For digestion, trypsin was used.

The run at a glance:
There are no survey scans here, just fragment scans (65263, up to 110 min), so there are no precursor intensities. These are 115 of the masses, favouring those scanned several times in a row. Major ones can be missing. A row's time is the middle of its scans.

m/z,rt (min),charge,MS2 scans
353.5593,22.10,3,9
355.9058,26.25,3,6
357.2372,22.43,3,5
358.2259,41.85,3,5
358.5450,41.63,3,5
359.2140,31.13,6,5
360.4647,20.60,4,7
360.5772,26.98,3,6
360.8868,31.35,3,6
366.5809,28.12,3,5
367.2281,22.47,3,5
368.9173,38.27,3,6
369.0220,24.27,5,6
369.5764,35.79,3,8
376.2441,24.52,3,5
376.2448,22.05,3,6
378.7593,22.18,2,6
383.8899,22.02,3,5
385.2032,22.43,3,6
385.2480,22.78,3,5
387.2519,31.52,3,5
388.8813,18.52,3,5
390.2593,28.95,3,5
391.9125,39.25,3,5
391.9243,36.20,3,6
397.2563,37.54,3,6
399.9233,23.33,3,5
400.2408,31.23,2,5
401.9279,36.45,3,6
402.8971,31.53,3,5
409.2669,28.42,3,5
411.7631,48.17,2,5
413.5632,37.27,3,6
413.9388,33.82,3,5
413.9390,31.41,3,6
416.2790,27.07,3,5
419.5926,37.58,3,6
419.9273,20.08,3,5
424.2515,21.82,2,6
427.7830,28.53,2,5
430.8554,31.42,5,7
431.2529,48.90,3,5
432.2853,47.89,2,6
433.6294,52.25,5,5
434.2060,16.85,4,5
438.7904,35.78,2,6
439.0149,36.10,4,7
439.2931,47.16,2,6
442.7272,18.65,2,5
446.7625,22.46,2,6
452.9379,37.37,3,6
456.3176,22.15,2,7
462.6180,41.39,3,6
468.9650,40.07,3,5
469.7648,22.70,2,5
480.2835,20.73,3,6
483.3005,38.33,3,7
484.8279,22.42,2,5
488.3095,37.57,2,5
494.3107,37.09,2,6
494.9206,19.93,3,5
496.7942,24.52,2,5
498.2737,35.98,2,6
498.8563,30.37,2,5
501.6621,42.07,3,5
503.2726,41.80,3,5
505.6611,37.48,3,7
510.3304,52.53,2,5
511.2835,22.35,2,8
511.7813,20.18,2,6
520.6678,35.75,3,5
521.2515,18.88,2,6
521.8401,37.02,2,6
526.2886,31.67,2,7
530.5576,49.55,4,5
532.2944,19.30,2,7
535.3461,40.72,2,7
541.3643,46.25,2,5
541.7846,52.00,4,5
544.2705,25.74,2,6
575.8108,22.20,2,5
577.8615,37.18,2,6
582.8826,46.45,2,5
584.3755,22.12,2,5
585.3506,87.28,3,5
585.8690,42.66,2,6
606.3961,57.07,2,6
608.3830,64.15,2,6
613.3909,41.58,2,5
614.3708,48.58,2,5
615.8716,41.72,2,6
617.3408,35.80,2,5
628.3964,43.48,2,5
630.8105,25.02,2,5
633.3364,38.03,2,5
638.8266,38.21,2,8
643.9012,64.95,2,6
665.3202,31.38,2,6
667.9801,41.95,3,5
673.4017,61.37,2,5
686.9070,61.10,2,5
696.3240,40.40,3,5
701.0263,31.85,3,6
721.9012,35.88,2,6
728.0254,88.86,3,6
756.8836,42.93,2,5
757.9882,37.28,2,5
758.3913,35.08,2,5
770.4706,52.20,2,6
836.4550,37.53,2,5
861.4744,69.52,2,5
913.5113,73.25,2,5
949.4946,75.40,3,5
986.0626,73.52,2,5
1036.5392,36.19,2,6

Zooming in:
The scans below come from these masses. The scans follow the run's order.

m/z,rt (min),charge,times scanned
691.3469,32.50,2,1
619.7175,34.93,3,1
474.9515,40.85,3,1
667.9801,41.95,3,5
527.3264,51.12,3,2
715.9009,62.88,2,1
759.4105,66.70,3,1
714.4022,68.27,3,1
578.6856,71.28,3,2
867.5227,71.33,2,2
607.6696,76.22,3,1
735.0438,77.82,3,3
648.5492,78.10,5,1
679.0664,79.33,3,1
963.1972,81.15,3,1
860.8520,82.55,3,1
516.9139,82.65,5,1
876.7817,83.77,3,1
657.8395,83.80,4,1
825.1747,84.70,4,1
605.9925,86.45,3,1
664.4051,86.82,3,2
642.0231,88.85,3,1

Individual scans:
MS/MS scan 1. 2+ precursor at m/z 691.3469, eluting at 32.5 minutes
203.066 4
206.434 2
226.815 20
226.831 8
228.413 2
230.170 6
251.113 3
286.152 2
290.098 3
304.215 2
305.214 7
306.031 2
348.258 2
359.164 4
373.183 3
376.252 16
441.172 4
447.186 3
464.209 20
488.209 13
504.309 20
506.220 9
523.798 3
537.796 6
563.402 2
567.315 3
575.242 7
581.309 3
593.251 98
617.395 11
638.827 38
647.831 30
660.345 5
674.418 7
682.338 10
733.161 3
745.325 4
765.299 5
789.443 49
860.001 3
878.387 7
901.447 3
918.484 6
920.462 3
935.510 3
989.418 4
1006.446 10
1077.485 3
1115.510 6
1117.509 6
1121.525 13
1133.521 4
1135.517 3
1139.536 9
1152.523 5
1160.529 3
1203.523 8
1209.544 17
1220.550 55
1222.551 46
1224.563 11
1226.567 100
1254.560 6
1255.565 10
Explained peaks: {"y2-H2O+": 203.066, "internal-ER": 286.152, "y3-H2O+": 290.098, "tag ion": 305.214, "a1+": 348.258, "internal-RSD": 359.164, "internal-ERS": 373.183, "b1+": 376.252, "y4-NH3+": 447.186, "y4+": 464.209, "internal-DERS": 488.209, "b2+": 504.309, "b7++": 537.796, "y5-H2O+": 575.242, "b8++": 581.309, "y5+": 593.251, "b3+": 617.395, "b9++": 638.827, "b4+": 674.418, "prec-H2O++": 682.338, "y7+": 765.299, "b5+": 789.443, "y8+": 878.387, "b6-NH3+": 901.447, "b6+": 918.484, "y9-NH3+": 989.418, "y9+": 1006.446}
Match: [+304.2071]-AQLGDERSDS, very strong

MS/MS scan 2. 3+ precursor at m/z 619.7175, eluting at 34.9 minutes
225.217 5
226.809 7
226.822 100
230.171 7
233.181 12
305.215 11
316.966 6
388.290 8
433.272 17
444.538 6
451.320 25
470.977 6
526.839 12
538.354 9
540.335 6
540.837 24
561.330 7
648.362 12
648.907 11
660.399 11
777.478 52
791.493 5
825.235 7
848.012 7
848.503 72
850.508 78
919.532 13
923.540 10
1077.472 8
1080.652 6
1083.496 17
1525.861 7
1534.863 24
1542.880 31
Explained peaks: {"tag ion": 305.215, "b1+": 433.272, "y1+": 451.320, "y2+": 538.354, "b4++": 540.837, "b2+": 561.330, "b3+": 648.362, "y7++": 648.907, "b7++": 660.399, "y5+": 777.478, "b4+": 1080.652}
Match: [+304.2071]-QQSK[+304.2071]PAASK[+304.2071], very strong

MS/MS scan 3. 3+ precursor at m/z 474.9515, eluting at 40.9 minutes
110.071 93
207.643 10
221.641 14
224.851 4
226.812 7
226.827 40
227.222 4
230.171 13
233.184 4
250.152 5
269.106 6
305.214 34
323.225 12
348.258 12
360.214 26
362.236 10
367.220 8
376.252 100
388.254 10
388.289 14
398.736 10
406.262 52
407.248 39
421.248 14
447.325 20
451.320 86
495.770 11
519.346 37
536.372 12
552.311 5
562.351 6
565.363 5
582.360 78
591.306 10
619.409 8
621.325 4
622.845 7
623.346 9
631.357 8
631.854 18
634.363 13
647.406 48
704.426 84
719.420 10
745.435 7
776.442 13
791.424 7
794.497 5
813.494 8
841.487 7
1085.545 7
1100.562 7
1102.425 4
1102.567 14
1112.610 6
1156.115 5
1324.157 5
Explained peaks: {"immonium H": 110.071, "internal-HM": 269.106, "tag ion": 305.214, "y3++": 360.214, "b1+": 406.262, "b5++": 421.248, "y1+": 451.320, "b2+": 519.346, "y2+": 582.360, "a3+": 619.409, "b3+": 647.406, "b4+": 704.426, "y3+": 719.420, "y4+": 776.442, "a5+": 813.494, "b5+": 841.487}
Match: [+304.2071]-TLQGHMK[+304.2071], very strong

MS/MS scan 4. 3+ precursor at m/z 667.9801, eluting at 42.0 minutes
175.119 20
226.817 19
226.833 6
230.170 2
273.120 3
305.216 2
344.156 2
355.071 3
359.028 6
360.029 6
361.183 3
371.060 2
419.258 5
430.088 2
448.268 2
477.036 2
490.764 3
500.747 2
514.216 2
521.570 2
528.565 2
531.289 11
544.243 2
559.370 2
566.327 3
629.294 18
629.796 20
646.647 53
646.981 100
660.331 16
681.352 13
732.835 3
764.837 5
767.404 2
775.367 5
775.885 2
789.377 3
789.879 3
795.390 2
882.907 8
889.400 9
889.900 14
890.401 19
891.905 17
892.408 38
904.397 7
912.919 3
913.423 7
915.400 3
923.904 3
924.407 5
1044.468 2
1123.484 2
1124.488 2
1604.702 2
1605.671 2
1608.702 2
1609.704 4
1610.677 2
Explained peaks: {"y1+": 175.119, "y2-NH3+": 273.120, "tag ion": 305.216, "y3-NH3+": 344.156, "y3+": 361.183, "b1+": 419.258, "y13+++": 528.565, "y5+": 531.289, "b2+": 566.327, "prec-CH4SO+++": 646.647, "prec-CH4SO+++ M+1": 646.981, "y6+": 660.331, "b3+": 681.352, "b10++": 764.837, "a4+": 767.404, "y7+": 775.367, "b4+": 795.390, "y8+": 904.397, "b5-H2O+": 924.407}
Match: [+304.2071]-NFDNM[+15.9949]REDEGLADR, very strong

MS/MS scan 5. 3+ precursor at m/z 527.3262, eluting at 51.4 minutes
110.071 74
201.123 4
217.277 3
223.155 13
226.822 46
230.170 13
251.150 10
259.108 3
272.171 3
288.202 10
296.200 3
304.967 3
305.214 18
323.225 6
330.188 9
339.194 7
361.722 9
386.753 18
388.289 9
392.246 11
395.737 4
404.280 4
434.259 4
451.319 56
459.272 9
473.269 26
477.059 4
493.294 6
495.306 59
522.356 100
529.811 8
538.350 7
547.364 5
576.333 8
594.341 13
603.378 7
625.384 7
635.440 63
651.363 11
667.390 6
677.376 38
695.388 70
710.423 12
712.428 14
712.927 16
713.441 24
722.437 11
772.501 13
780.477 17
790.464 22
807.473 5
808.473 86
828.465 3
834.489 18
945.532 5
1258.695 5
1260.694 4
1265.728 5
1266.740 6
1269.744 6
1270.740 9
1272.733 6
Explained peaks: {"immonium H": 110.071, "internal-LH-CO": 223.155, "internal-LH": 251.150, "tag ion": 305.214, "y4++": 386.753, "b1+": 392.246, "y1+": 451.319, "b6++": 473.269, "b2+": 493.294, "y2+": 522.356, "b7++": 529.811, "b3-H2O+": 576.333, "b3+": 594.341, "y3+": 635.440, "a4+": 667.390, "b4-H2O+": 677.376, "b4+": 695.388, "y4+": 772.501, "a5+": 780.477, "b5-H2O+": 790.464, "b5+": 808.473, "b6+": 945.532}
Match: [+304.2071]-STTTLHLAK[+304.2071], very strong

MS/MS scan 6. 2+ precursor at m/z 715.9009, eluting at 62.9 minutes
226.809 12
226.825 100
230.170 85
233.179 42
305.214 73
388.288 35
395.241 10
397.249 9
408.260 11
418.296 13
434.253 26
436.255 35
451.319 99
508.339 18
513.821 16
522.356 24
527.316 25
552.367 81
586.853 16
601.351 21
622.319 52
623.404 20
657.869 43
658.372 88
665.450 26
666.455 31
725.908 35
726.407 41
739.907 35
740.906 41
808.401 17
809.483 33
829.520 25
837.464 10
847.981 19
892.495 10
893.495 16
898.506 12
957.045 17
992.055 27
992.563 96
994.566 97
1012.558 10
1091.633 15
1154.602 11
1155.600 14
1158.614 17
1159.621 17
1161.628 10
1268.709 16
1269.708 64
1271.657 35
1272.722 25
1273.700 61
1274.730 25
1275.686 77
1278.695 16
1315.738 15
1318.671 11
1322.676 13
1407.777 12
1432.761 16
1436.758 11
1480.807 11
Explained peaks: {"tag ion": 305.214, "a1+": 408.260, "b1+": 436.255, "y1+": 451.319, "y2+": 522.356, "b3+": 622.319, "y3+": 623.404, "b4+": 808.401, "y4+": 809.483}
Match: [+304.2071]-MADWTAK[+304.2071], strong

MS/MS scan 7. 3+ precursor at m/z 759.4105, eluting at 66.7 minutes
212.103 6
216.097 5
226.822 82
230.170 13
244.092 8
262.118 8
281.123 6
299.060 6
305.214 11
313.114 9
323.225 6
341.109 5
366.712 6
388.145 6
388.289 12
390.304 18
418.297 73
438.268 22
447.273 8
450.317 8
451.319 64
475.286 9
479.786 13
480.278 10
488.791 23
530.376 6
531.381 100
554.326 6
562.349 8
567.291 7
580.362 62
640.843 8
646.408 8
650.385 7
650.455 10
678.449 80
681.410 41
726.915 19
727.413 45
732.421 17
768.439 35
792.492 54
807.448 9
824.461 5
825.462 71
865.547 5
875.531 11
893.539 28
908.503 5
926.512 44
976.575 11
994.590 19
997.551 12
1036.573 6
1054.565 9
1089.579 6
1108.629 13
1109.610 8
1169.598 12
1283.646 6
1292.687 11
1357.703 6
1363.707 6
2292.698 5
Explained peaks: {"internal-NT": 216.097, "internal-FN": 262.118, "tag ion": 305.214, "a1+": 390.304, "b1+": 418.297, "y1+": 451.319, "b2+": 531.381, "y2-H2O+": 562.349, "y2+": 580.362, "a3+": 650.455, "b3+": 678.449, "y3+": 681.410, "y4+": 768.439, "b4+": 792.492, "y5-H2O+": 807.448, "y5+": 825.462, "a5+": 865.547, "b5-H2O+": 875.531, "b5+": 893.539, "y6-H2O+": 908.503, "y6+": 926.512, "b6-H2O+": 976.575, "b6+": 994.590, "y7+": 997.551, "y8+": 1054.565, "b7+": 1108.629}
Match: [+304.2071]-IIFNTTNNGATGSTEK[+304.2071], strong

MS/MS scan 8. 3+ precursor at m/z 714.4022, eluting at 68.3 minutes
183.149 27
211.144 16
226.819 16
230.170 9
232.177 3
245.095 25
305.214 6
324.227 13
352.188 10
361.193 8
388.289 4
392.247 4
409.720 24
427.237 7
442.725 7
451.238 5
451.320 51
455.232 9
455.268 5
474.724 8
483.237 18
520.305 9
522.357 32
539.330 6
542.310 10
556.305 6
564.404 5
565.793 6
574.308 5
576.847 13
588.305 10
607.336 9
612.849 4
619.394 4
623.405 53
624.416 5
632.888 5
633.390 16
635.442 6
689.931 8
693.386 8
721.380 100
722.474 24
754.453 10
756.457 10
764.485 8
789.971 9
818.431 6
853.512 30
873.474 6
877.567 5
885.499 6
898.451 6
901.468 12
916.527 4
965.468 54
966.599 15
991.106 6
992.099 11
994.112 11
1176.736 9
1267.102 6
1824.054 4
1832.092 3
Explained peaks: {"internal-PI-CO": 183.149, "internal-PI": 211.144, "internal-PM[+15.9949]": 245.095, "tag ion": 305.214, "internal-PII": 324.227, "b1+": 392.247, "y1+": 451.320, "internal-PM[+15.9949]PI": 455.232, "internal-PIIM": 455.268, "b2+": 520.305, "y2+": 522.357, "b3+": 607.336, "y3+": 623.405, "a4+": 693.386, "b4+": 721.380, "y4+": 722.474, "b5+": 818.431, "y5+": 853.512, "b6-CH4SO+": 901.468, "b6+": 965.468, "y6+": 966.599, "y8+": 1176.736}
Match: [+304.2071]-SQSNPM[+15.9949]PIIMVTAK[+304.2071], very strong

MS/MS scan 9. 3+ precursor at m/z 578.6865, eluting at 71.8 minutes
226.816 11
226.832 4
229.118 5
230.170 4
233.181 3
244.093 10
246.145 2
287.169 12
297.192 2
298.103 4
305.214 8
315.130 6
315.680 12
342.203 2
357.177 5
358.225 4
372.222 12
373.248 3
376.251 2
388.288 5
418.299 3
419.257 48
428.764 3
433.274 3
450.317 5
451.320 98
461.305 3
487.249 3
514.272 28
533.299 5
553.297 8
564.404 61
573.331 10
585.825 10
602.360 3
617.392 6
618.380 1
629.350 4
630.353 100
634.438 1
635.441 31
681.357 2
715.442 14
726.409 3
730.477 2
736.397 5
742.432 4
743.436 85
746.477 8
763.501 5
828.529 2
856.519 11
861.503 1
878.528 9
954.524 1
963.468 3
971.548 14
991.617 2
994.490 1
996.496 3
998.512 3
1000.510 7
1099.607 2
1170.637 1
Explained peaks: {"internal-LD": 229.118, "internal-DQ": 244.093, "tag ion": 305.214, "internal-DQA": 315.130, "internal-LLD": 342.203, "internal-LDQ": 357.177, "b1+": 419.257, "y1+": 451.320, "internal-PGGLLD": 553.297, "y2+": 564.404, "b3+": 573.331, "a4+": 602.360, "b4+": 630.353, "y3+": 635.441, "a5+": 715.442, "b5-NH3+": 726.409, "b5+": 743.436, "y4-NH3+": 746.477, "y4+": 763.501, "a6+": 828.529, "b6+": 856.519, "y5-NH3+": 861.503, "y5+": 878.528, "b7-NH3+": 954.524, "b7+": 971.548, "y6+": 991.617, "b8+": 1099.607, "b9+": 1170.637}
Match: [+304.2071]-NPGGLLDQAIK[+304.2071], very strong

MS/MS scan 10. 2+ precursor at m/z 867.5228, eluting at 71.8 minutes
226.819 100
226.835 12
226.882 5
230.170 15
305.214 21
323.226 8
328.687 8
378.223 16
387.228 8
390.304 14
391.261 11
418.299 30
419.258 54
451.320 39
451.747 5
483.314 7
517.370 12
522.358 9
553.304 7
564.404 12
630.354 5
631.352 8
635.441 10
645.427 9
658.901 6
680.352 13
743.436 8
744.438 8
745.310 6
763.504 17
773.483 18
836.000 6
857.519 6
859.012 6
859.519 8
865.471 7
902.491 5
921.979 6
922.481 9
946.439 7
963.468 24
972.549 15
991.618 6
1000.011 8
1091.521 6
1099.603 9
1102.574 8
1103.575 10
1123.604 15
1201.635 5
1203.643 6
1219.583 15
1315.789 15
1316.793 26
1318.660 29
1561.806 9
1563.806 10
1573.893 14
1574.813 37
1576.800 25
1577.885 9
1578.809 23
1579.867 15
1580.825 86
Same neutral mass as scan 9, at another charge and at about the same time. Shared peaks include that scan's b4+, b5+, b8+, y1+, y2+, y3+, y4+ and y6+.
Explained peaks: {"tag ion": 305.214, "a1+": 391.261, "b1+": 419.258, "y1+": 451.320, "y2+": 564.404, "b4+": 630.354, "y3+": 635.441, "b5+": 743.436, "y4+": 763.504, "prec-NH3++": 859.012, "prec-NH3++ M+1": 859.519, "y6+": 991.618, "b8+": 1099.603, "y10+": 1315.789}
Match: [+304.2071]-NPGGLLDQAIK[+304.2071], very strong

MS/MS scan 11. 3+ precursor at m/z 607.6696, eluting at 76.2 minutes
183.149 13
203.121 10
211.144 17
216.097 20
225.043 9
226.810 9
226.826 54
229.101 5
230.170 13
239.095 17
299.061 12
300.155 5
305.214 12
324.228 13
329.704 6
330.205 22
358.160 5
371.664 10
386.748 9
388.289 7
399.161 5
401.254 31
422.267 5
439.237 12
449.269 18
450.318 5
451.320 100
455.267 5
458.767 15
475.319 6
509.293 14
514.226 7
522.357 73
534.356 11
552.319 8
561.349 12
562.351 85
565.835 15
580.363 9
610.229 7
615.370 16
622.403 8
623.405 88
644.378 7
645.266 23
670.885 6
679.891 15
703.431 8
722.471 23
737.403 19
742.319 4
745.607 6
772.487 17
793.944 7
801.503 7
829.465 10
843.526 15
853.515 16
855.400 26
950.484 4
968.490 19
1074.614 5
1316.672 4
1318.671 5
Against scan 8, this peptide measures about 320.20 Da lighter. Recurring here: that scan's y1+, y2+, y3+, y4+ and y5+. Moved by the same mass: that scan's b6+ to 645.266.
Explained peaks: {"b2+": 216.097, "tag ion": 305.214, "internal-PII": 324.228, "b4-H2O+": 399.161, "internal-PMPI": 439.237, "y1+": 451.320, "internal-MPII": 455.267, "b5+": 514.226, "y2+": 522.357, "internal-PMPII": 552.319, "y8-NH3++": 580.363, "y3+": 623.405, "b6+": 645.266, "y4+": 722.471, "b7+": 742.319, "y5+": 853.515, "b8+": 855.400, "b9-H2O+": 950.484, "b9+": 968.490}
Match: SQSNPMPIIMVTAK[+304.2071], very strong

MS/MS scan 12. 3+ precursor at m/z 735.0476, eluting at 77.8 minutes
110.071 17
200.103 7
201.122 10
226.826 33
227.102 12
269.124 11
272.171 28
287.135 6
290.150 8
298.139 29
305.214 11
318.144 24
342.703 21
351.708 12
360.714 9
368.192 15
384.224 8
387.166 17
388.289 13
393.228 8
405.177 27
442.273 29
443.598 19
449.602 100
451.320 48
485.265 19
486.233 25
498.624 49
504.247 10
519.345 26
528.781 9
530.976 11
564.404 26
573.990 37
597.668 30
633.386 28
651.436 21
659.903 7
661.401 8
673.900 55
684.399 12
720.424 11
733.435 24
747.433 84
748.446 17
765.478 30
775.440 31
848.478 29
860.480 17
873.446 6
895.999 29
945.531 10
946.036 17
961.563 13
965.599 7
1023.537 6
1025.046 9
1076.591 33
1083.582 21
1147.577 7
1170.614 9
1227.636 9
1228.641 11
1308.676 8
Explained peaks: {"immonium H": 110.071, "y2+": 272.171, "tag ion": 305.214, "b6++": 485.265, "b7++": 528.781, "b3+": 661.401, "b4+": 775.440, "y7-CH4SO+": 873.446, "y9-CH4SO+": 1083.582, "y9+": 1147.577, "y10-CH4SO+": 1170.614, "y11-CH4SO+": 1227.636, "y11-CH4SO+ M+1": 1228.641}
Match: [+304.2071]-GIWNHGSPLFM[+15.9949]EIEPR, strong
Further peaks fit a co-eluting peptide: [+304.2071]-TINSQLDYSLNSLK[+304.2071] [z=3] - y1+ 451.320, b2+ 519.345, y2+ 564.404, b3+ 633.386, y3+ 651.436, b4+ 720.424, y4+ 765.478, b5+ 848.478, b6+ 961.563, y6+ 965.599, b7+ 1076.591

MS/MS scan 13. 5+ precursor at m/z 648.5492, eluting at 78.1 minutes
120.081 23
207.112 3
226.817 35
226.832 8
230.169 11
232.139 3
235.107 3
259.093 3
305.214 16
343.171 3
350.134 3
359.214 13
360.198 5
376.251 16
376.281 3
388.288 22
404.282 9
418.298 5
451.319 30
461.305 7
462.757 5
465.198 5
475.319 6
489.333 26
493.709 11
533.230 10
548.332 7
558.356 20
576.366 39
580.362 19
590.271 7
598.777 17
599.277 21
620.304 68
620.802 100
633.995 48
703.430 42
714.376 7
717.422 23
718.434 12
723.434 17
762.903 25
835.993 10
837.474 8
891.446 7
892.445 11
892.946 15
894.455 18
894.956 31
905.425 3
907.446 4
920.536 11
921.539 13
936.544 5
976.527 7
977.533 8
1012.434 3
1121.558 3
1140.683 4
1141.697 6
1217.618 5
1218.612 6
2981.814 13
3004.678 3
Explained peaks: {"immonium F": 120.081, "tag ion": 305.214, "internal-SFD": 350.134, "y3++": 359.214, "b1+": 376.251, "y1+": 451.319, "b2+": 489.333, "b3-H2O+": 558.356, "b3+": 576.366, "y2+": 580.362, "y9++": 714.376, "y3+": 717.422, "b4+": 723.434, "y10++": 762.903, "b5+": 837.474}
Match: [+304.2071]-ALSFNSQDK[+304.2071]DPTSFDFLHEK[+304.2071], very strong

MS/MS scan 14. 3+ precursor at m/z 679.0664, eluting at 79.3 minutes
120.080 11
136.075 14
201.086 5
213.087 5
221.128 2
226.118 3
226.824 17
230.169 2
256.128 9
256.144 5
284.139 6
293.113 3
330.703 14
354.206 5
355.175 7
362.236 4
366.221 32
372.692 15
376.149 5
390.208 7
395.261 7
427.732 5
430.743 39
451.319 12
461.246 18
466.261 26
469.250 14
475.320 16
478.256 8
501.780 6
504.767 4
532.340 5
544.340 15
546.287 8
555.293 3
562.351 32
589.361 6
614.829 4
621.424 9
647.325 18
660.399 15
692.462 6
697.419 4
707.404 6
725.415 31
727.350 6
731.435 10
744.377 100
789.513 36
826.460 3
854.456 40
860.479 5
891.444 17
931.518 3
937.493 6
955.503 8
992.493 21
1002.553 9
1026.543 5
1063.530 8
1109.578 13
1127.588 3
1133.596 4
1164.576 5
Explained peaks: {"b1+": 362.236, "y5++": 395.261, "y1+": 451.319, "b3+": 532.340, "b4+": 589.361, "y3+": 621.424, "b5+": 660.399, "y4+": 692.462, "b6+": 731.435, "y5+": 789.513, "b7+": 860.479, "b8+": 931.518, "b9+": 1002.553, "b10+": 1133.596}
Match: [+304.2071]-GAVGAAEAAMIPAGLK[+304.2071], very strong

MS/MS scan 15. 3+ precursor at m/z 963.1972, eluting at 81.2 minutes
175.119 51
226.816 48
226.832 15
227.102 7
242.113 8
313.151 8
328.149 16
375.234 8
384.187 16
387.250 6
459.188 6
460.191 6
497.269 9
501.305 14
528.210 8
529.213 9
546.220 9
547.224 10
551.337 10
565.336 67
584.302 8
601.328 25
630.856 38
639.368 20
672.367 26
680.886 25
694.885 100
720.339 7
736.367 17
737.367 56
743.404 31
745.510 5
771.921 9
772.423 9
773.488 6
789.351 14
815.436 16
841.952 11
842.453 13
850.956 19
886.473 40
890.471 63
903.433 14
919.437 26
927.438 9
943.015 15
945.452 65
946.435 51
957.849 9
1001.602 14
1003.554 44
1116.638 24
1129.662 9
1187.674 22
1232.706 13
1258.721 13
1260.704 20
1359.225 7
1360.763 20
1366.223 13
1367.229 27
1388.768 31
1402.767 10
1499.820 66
Explained peaks: {"y1+": 175.119, "internal-PE": 227.102, "internal-PGS": 242.113, "internal-PGSA": 313.151, "y3+": 375.234, "internal-PGSAA": 384.187, "b4++": 387.250, "internal-PGSAAL": 497.269, "b6++": 501.305, "b7++": 565.336, "y5-NH3+": 584.302, "y5+": 601.328, "b8++": 630.856, "y6+": 672.367, "b9++": 694.885, "y7+": 743.404, "b11++": 771.921, "b11++ M+1": 772.423, "b4+": 773.488, "b12++": 815.436, "b13-H2O++": 841.952, "b13-H2O++ M+1": 842.453, "b13++": 850.956, "b14++": 886.473, "y8+": 890.471, "b15++": 943.015, "b6+": 1001.602, "y9+": 1003.554, "y10+": 1116.638, "b7+": 1129.662, "y11+": 1187.674, "a8+": 1232.706, "y12+": 1258.721, "b8+": 1260.704, "a9+": 1360.763, "b9+": 1388.768, "y14+": 1402.767, "y15+": 1499.820}
Match: [+304.2071]-RQALVEQMQPGSAALIFAAPEVTR, very strong

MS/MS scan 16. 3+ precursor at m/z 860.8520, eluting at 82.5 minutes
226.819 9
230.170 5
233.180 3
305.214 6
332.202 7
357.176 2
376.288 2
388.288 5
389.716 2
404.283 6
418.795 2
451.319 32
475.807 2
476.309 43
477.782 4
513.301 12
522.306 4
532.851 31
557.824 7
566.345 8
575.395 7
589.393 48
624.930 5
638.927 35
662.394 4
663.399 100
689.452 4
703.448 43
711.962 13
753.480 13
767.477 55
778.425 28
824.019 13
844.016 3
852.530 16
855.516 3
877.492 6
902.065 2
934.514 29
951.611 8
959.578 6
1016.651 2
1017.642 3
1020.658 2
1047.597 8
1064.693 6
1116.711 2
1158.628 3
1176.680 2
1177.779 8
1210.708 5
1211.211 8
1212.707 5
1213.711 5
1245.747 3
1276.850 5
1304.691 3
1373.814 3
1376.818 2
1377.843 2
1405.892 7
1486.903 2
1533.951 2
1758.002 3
Explained peaks: {"tag ion": 305.214, "y3++": 332.202, "internal-VEQ": 357.176, "a1+": 376.288, "y4++": 389.716, "b1+": 404.283, "b2++": 418.795, "y1+": 451.319, "b3++": 476.309, "b4++": 532.851, "y2+": 566.345, "b5++": 589.393, "b6++": 638.927, "y3+": 663.399, "b7++": 703.448, "b8++": 767.477, "y4+": 778.425, "b9++": 824.019, "b10-NH3++": 844.016, "b10++": 852.530, "y5+": 877.492, "b11++": 902.065, "y6+": 934.514, "b3+": 951.611, "b12++": 959.578, "y7+": 1047.597, "b4+": 1064.693, "y8-NH3+": 1158.628, "b5+": 1177.779, "b6+": 1276.850, "y9+": 1304.691, "b7+": 1405.892, "b8+": 1533.951}
Match: [+304.2071]-VK[+304.2071]DIIVEQLGVDPDK[+304.2071], very strong

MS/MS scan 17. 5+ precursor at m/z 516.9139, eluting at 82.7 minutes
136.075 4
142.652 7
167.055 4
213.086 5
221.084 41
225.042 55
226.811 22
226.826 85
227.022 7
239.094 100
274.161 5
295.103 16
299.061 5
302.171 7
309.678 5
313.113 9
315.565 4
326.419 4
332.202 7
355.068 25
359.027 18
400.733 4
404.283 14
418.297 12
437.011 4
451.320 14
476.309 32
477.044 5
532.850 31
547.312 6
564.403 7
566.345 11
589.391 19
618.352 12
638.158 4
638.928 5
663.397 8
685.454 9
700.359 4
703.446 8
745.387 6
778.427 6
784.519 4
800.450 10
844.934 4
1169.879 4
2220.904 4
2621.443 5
Same neutral mass as scan 16, in a different charge state and at about the same time. The peaks in common include scan 16's b5++, b6++, b7++, y1+, y2+, y3+, y3++ and y4+.
Explained peaks: {"y3++": 332.202, "b1+": 404.283, "y1+": 451.320, "b3++": 476.309, "b4++": 532.850, "y2+": 566.345, "b5++": 589.391, "b6++": 638.928, "y3+": 663.397, "b7++": 703.446, "y4+": 778.427}
Match: [+304.2071]-VK[+304.2071]DIIVEQLGVDPDK[+304.2071], very strong

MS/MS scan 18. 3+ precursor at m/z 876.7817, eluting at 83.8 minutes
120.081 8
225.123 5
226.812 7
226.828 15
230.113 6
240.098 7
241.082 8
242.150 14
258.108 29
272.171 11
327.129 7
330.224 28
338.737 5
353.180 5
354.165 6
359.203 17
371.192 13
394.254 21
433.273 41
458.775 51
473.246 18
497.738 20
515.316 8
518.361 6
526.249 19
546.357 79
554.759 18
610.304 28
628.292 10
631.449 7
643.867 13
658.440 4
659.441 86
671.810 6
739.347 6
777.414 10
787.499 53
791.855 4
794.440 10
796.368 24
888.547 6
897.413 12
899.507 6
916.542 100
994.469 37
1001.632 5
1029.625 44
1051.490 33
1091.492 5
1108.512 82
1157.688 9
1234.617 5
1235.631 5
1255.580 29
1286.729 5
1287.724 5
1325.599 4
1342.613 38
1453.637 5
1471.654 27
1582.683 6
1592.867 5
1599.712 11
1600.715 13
Explained peaks: {"immonium F": 120.081, "internal-QE-CO": 230.113, "internal-QE-H2O": 240.098, "internal-LQ": 242.150, "internal-QE": 258.108, "y2+": 272.171, "internal-LQE-H2O": 353.180, "y3+": 359.203, "internal-LQE": 371.192, "b1+": 433.273, "y4+": 473.246, "y9++": 497.738, "a2+": 518.361, "y10++": 526.249, "b2+": 546.357, "y11++": 554.759, "y5+": 610.304, "y12++": 628.292, "a3+": 631.449, "b3+": 659.441, "y13++": 671.810, "y6+": 739.347, "b4+": 787.499, "y7+": 796.368, "a5+": 888.547, "y8+": 897.413, "b5-NH3+": 899.507, "b5+": 916.542, "y9+": 994.469, "a6+": 1001.632, "b6+": 1029.625, "y10+": 1051.490, "y11-NH3+": 1091.492, "y11+": 1108.512, "b7+": 1157.688, "y12+": 1255.580, "b8+": 1286.729, "b8+ M+1": 1287.724, "y13+": 1342.613, "y14-H2O+": 1453.637, "y14+": 1471.654, "y15-NH3+": 1582.683, "y15+": 1599.712, "y15+ M+1": 1600.715}
Match: [+304.2071]-QLLQELQESFGGPTGEHNSPR, very strong

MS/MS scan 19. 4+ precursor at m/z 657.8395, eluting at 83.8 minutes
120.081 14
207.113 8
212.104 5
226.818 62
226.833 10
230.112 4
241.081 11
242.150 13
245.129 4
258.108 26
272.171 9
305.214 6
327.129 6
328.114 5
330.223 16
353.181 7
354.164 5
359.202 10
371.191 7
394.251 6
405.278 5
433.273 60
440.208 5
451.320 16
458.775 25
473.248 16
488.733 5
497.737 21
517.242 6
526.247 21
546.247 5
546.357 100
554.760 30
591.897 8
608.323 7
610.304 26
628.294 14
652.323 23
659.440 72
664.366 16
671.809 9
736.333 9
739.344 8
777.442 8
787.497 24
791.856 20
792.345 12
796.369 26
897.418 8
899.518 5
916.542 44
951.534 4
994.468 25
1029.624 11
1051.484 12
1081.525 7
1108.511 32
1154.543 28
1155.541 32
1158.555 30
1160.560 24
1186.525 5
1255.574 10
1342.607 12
Same neutral mass as scan 18, at another charge and at about the same time. The peaks in common include scan 18's y10+, y10++, y11+, y11++, y12+, y12++, y13+ and y13++.
Explained peaks: {"immonium F": 120.081, "internal-GGP": 212.104, "internal-QE-CO": 230.112, "internal-LQ": 242.150, "internal-QE": 258.108, "y2+": 272.171, "tag ion": 305.214, "internal-LQE-H2O": 353.181, "y3+": 359.202, "internal-LQE": 371.191, "a1+": 405.278, "b1+": 433.273, "y8-H2O++": 440.208, "y4+": 473.248, "y9-H2O++": 488.733, "y9++": 497.737, "y10-H2O++": 517.242, "y10++": 526.247, "y11-NH3++": 546.247, "b2+": 546.357, "y11++": 554.760, "y5+": 610.304, "y12++": 628.294, "b3+": 659.440, "y13++": 671.809, "y14++": 736.333, "y6+": 739.344, "b4+": 787.497, "y7+": 796.369, "y8+": 897.418, "b5-NH3+": 899.518, "b5+": 916.542, "y9+": 994.468, "b6+": 1029.624, "y10+": 1051.484, "y11+": 1108.511, "y12+": 1255.574, "y13+": 1342.607}
Match: [+304.2071]-QLLQELQESFGGPTGEHNSPR, very strong

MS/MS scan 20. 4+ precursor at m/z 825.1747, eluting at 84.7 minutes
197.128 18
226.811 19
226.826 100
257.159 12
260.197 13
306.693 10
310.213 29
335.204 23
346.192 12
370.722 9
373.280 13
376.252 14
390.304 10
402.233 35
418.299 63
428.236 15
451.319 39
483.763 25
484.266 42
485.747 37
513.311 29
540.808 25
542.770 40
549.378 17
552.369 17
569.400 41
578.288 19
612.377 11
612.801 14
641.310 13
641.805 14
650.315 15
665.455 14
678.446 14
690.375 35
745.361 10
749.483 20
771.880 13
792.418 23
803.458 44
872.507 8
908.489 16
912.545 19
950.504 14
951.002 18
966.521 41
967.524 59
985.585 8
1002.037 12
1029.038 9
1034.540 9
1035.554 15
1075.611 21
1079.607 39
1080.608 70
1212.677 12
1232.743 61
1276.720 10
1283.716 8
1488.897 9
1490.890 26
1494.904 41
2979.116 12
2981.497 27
Explained peaks: {"b2++": 257.159, "b3++": 306.693, "b4++": 335.204, "b5++": 370.722, "b1+": 376.252, "b6++": 428.236, "y1+": 451.319, "b7++": 485.747, "b2+": 513.311, "b8++": 542.770, "b9++": 578.288, "b3+": 612.377, "b10-H2O++": 612.801, "b11-H2O++": 641.310, "b11-NH3++": 641.805, "b11++": 650.315, "y3+": 678.446, "y4+": 749.483, "b14++": 771.880, "y5+": 912.545, "y14++": 950.504, "y14++ M+1": 951.002, "y6+": 1075.611, "y7+": 1212.677, "y8+": 1283.716}
Match: [+304.2071]-AHVGADDNASGVSGVMELAHYYANLK[+304.2071], very strong

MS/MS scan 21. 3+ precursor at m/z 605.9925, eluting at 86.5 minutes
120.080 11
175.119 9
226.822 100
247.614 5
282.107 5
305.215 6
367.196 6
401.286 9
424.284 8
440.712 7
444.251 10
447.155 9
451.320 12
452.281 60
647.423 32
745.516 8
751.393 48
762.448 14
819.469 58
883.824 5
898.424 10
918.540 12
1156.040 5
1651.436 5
Explained peaks: {"immonium F": 120.080, "y1+": 175.119, "tag ion": 305.215, "y3+": 401.286, "a1+": 424.284, "internal-PSDM[+15.9949]": 447.155, "b1+": 452.281, "y5+": 647.423, "b4+": 751.393, "y6+": 762.448, "y7+": 819.469, "b5+": 898.424, "y8+": 918.540}
Match: [+304.2071]-FPSDM[+15.9949]VGDFVLLR, very strong

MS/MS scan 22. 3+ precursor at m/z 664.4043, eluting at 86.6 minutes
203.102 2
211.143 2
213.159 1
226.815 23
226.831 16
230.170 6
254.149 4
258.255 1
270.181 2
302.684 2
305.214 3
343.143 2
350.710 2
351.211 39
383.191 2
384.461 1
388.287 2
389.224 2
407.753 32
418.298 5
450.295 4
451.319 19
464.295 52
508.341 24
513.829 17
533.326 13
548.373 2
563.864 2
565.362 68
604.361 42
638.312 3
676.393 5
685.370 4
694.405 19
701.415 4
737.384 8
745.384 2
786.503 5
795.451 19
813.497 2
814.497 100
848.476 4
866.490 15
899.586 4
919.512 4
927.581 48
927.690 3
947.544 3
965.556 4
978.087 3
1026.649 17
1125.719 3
Explained peaks: {"internal-PL": 211.143, "internal-IV": 213.159, "internal-VVA": 270.181, "tag ion": 305.214, "y5-H2O++": 389.224, "b1+": 418.298, "y1+": 451.319, "y2+": 508.341, "b2+": 533.326, "y3+": 565.362, "b3+": 604.361, "y4-H2O+": 676.393, "y4+": 694.405, "b4+": 701.415, "a5+": 786.503, "y5+": 795.451, "b5+": 814.497, "y6-H2O+": 848.476, "y6+": 866.490, "a6+": 899.586, "b6+": 927.581, "y7-H2O+": 947.544, "y7+": 965.556, "b7+": 1026.649, "b8+": 1125.719}
Match: [+304.2071]-LDAPLIVVATQ[+0.9840]GGK[+304.2071], very strong

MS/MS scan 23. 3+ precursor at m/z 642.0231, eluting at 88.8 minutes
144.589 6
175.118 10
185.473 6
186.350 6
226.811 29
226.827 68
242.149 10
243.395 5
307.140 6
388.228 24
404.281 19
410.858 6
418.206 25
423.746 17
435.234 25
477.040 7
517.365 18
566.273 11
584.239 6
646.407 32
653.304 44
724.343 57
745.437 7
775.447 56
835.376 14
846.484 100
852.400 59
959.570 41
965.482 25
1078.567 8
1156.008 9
Explained peaks: {"y1+": 175.118, "internal-LQ": 242.149, "b1+": 404.281, "y3-NH3+": 418.206, "y3+": 435.234, "b2+": 517.365, "y4+": 566.273, "b3+": 646.407, "y5+": 653.304, "y6+": 724.343, "b4+": 775.447, "y7-NH3+": 835.376, "b5+": 846.484, "y7+": 852.400, "b6+": 959.570, "y8+": 965.482, "y9+": 1078.567}
Match: [+304.2071]-VLEEALLQASMPYR, very strong

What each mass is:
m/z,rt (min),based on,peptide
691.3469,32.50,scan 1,[+304.2071]-AQLGDERSDS
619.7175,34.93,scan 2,[+304.2071]-QQSK[+304.2071]PAASK[+304.2071]
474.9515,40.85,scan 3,[+304.2071]-TLQGHMK[+304.2071]
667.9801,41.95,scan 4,[+304.2071]-NFDNM[+15.9949]REDEGLADR
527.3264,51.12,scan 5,[+304.2071]-STTTLHLAK[+304.2071]
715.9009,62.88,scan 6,[+304.2071]-MADWTAK[+304.2071]
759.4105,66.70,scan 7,[+304.2071]-IIFNTTNNGATGSTEK[+304.2071]
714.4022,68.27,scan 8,[+304.2071]-SQSNPM[+15.9949]PIIMVTAK[+304.2071]
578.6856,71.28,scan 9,[+304.2071]-NPGGLLDQAIK[+304.2071]
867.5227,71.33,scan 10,[+304.2071]-NPGGLLDQAIK[+304.2071]
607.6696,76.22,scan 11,SQSNPMPIIMVTAK[+304.2071]
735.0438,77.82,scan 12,[+304.2071]-GIWNHGSPLFM[+15.9949]EIEPR
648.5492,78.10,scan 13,[+304.2071]-ALSFNSQDK[+304.2071]DPTSFDFLHEK[+304.2071]
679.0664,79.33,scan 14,[+304.2071]-GAVGAAEAAMIPAGLK[+304.2071]
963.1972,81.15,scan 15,[+304.2071]-RQALVEQMQPGSAALIFAAPEVTR
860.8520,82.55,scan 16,[+304.2071]-VK[+304.2071]DIIVEQLGVDPDK[+304.2071]
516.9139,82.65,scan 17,[+304.2071]-VK[+304.2071]DIIVEQLGVDPDK[+304.2071]
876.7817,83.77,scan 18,[+304.2071]-QLLQELQESFGGPTGEHNSPR
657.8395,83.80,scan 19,[+304.2071]-QLLQELQESFGGPTGEHNSPR
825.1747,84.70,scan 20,[+304.2071]-AHVGADDNASGVSGVMELAHYYANLK[+304.2071]
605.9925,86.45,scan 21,[+304.2071]-FPSDM[+15.9949]VGDFVLLR
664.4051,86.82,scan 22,[+304.2071]-LDAPLIVVATQ[+0.9840]GGK[+304.2071]
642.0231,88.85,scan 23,[+304.2071]-VLEEALLQASMPYR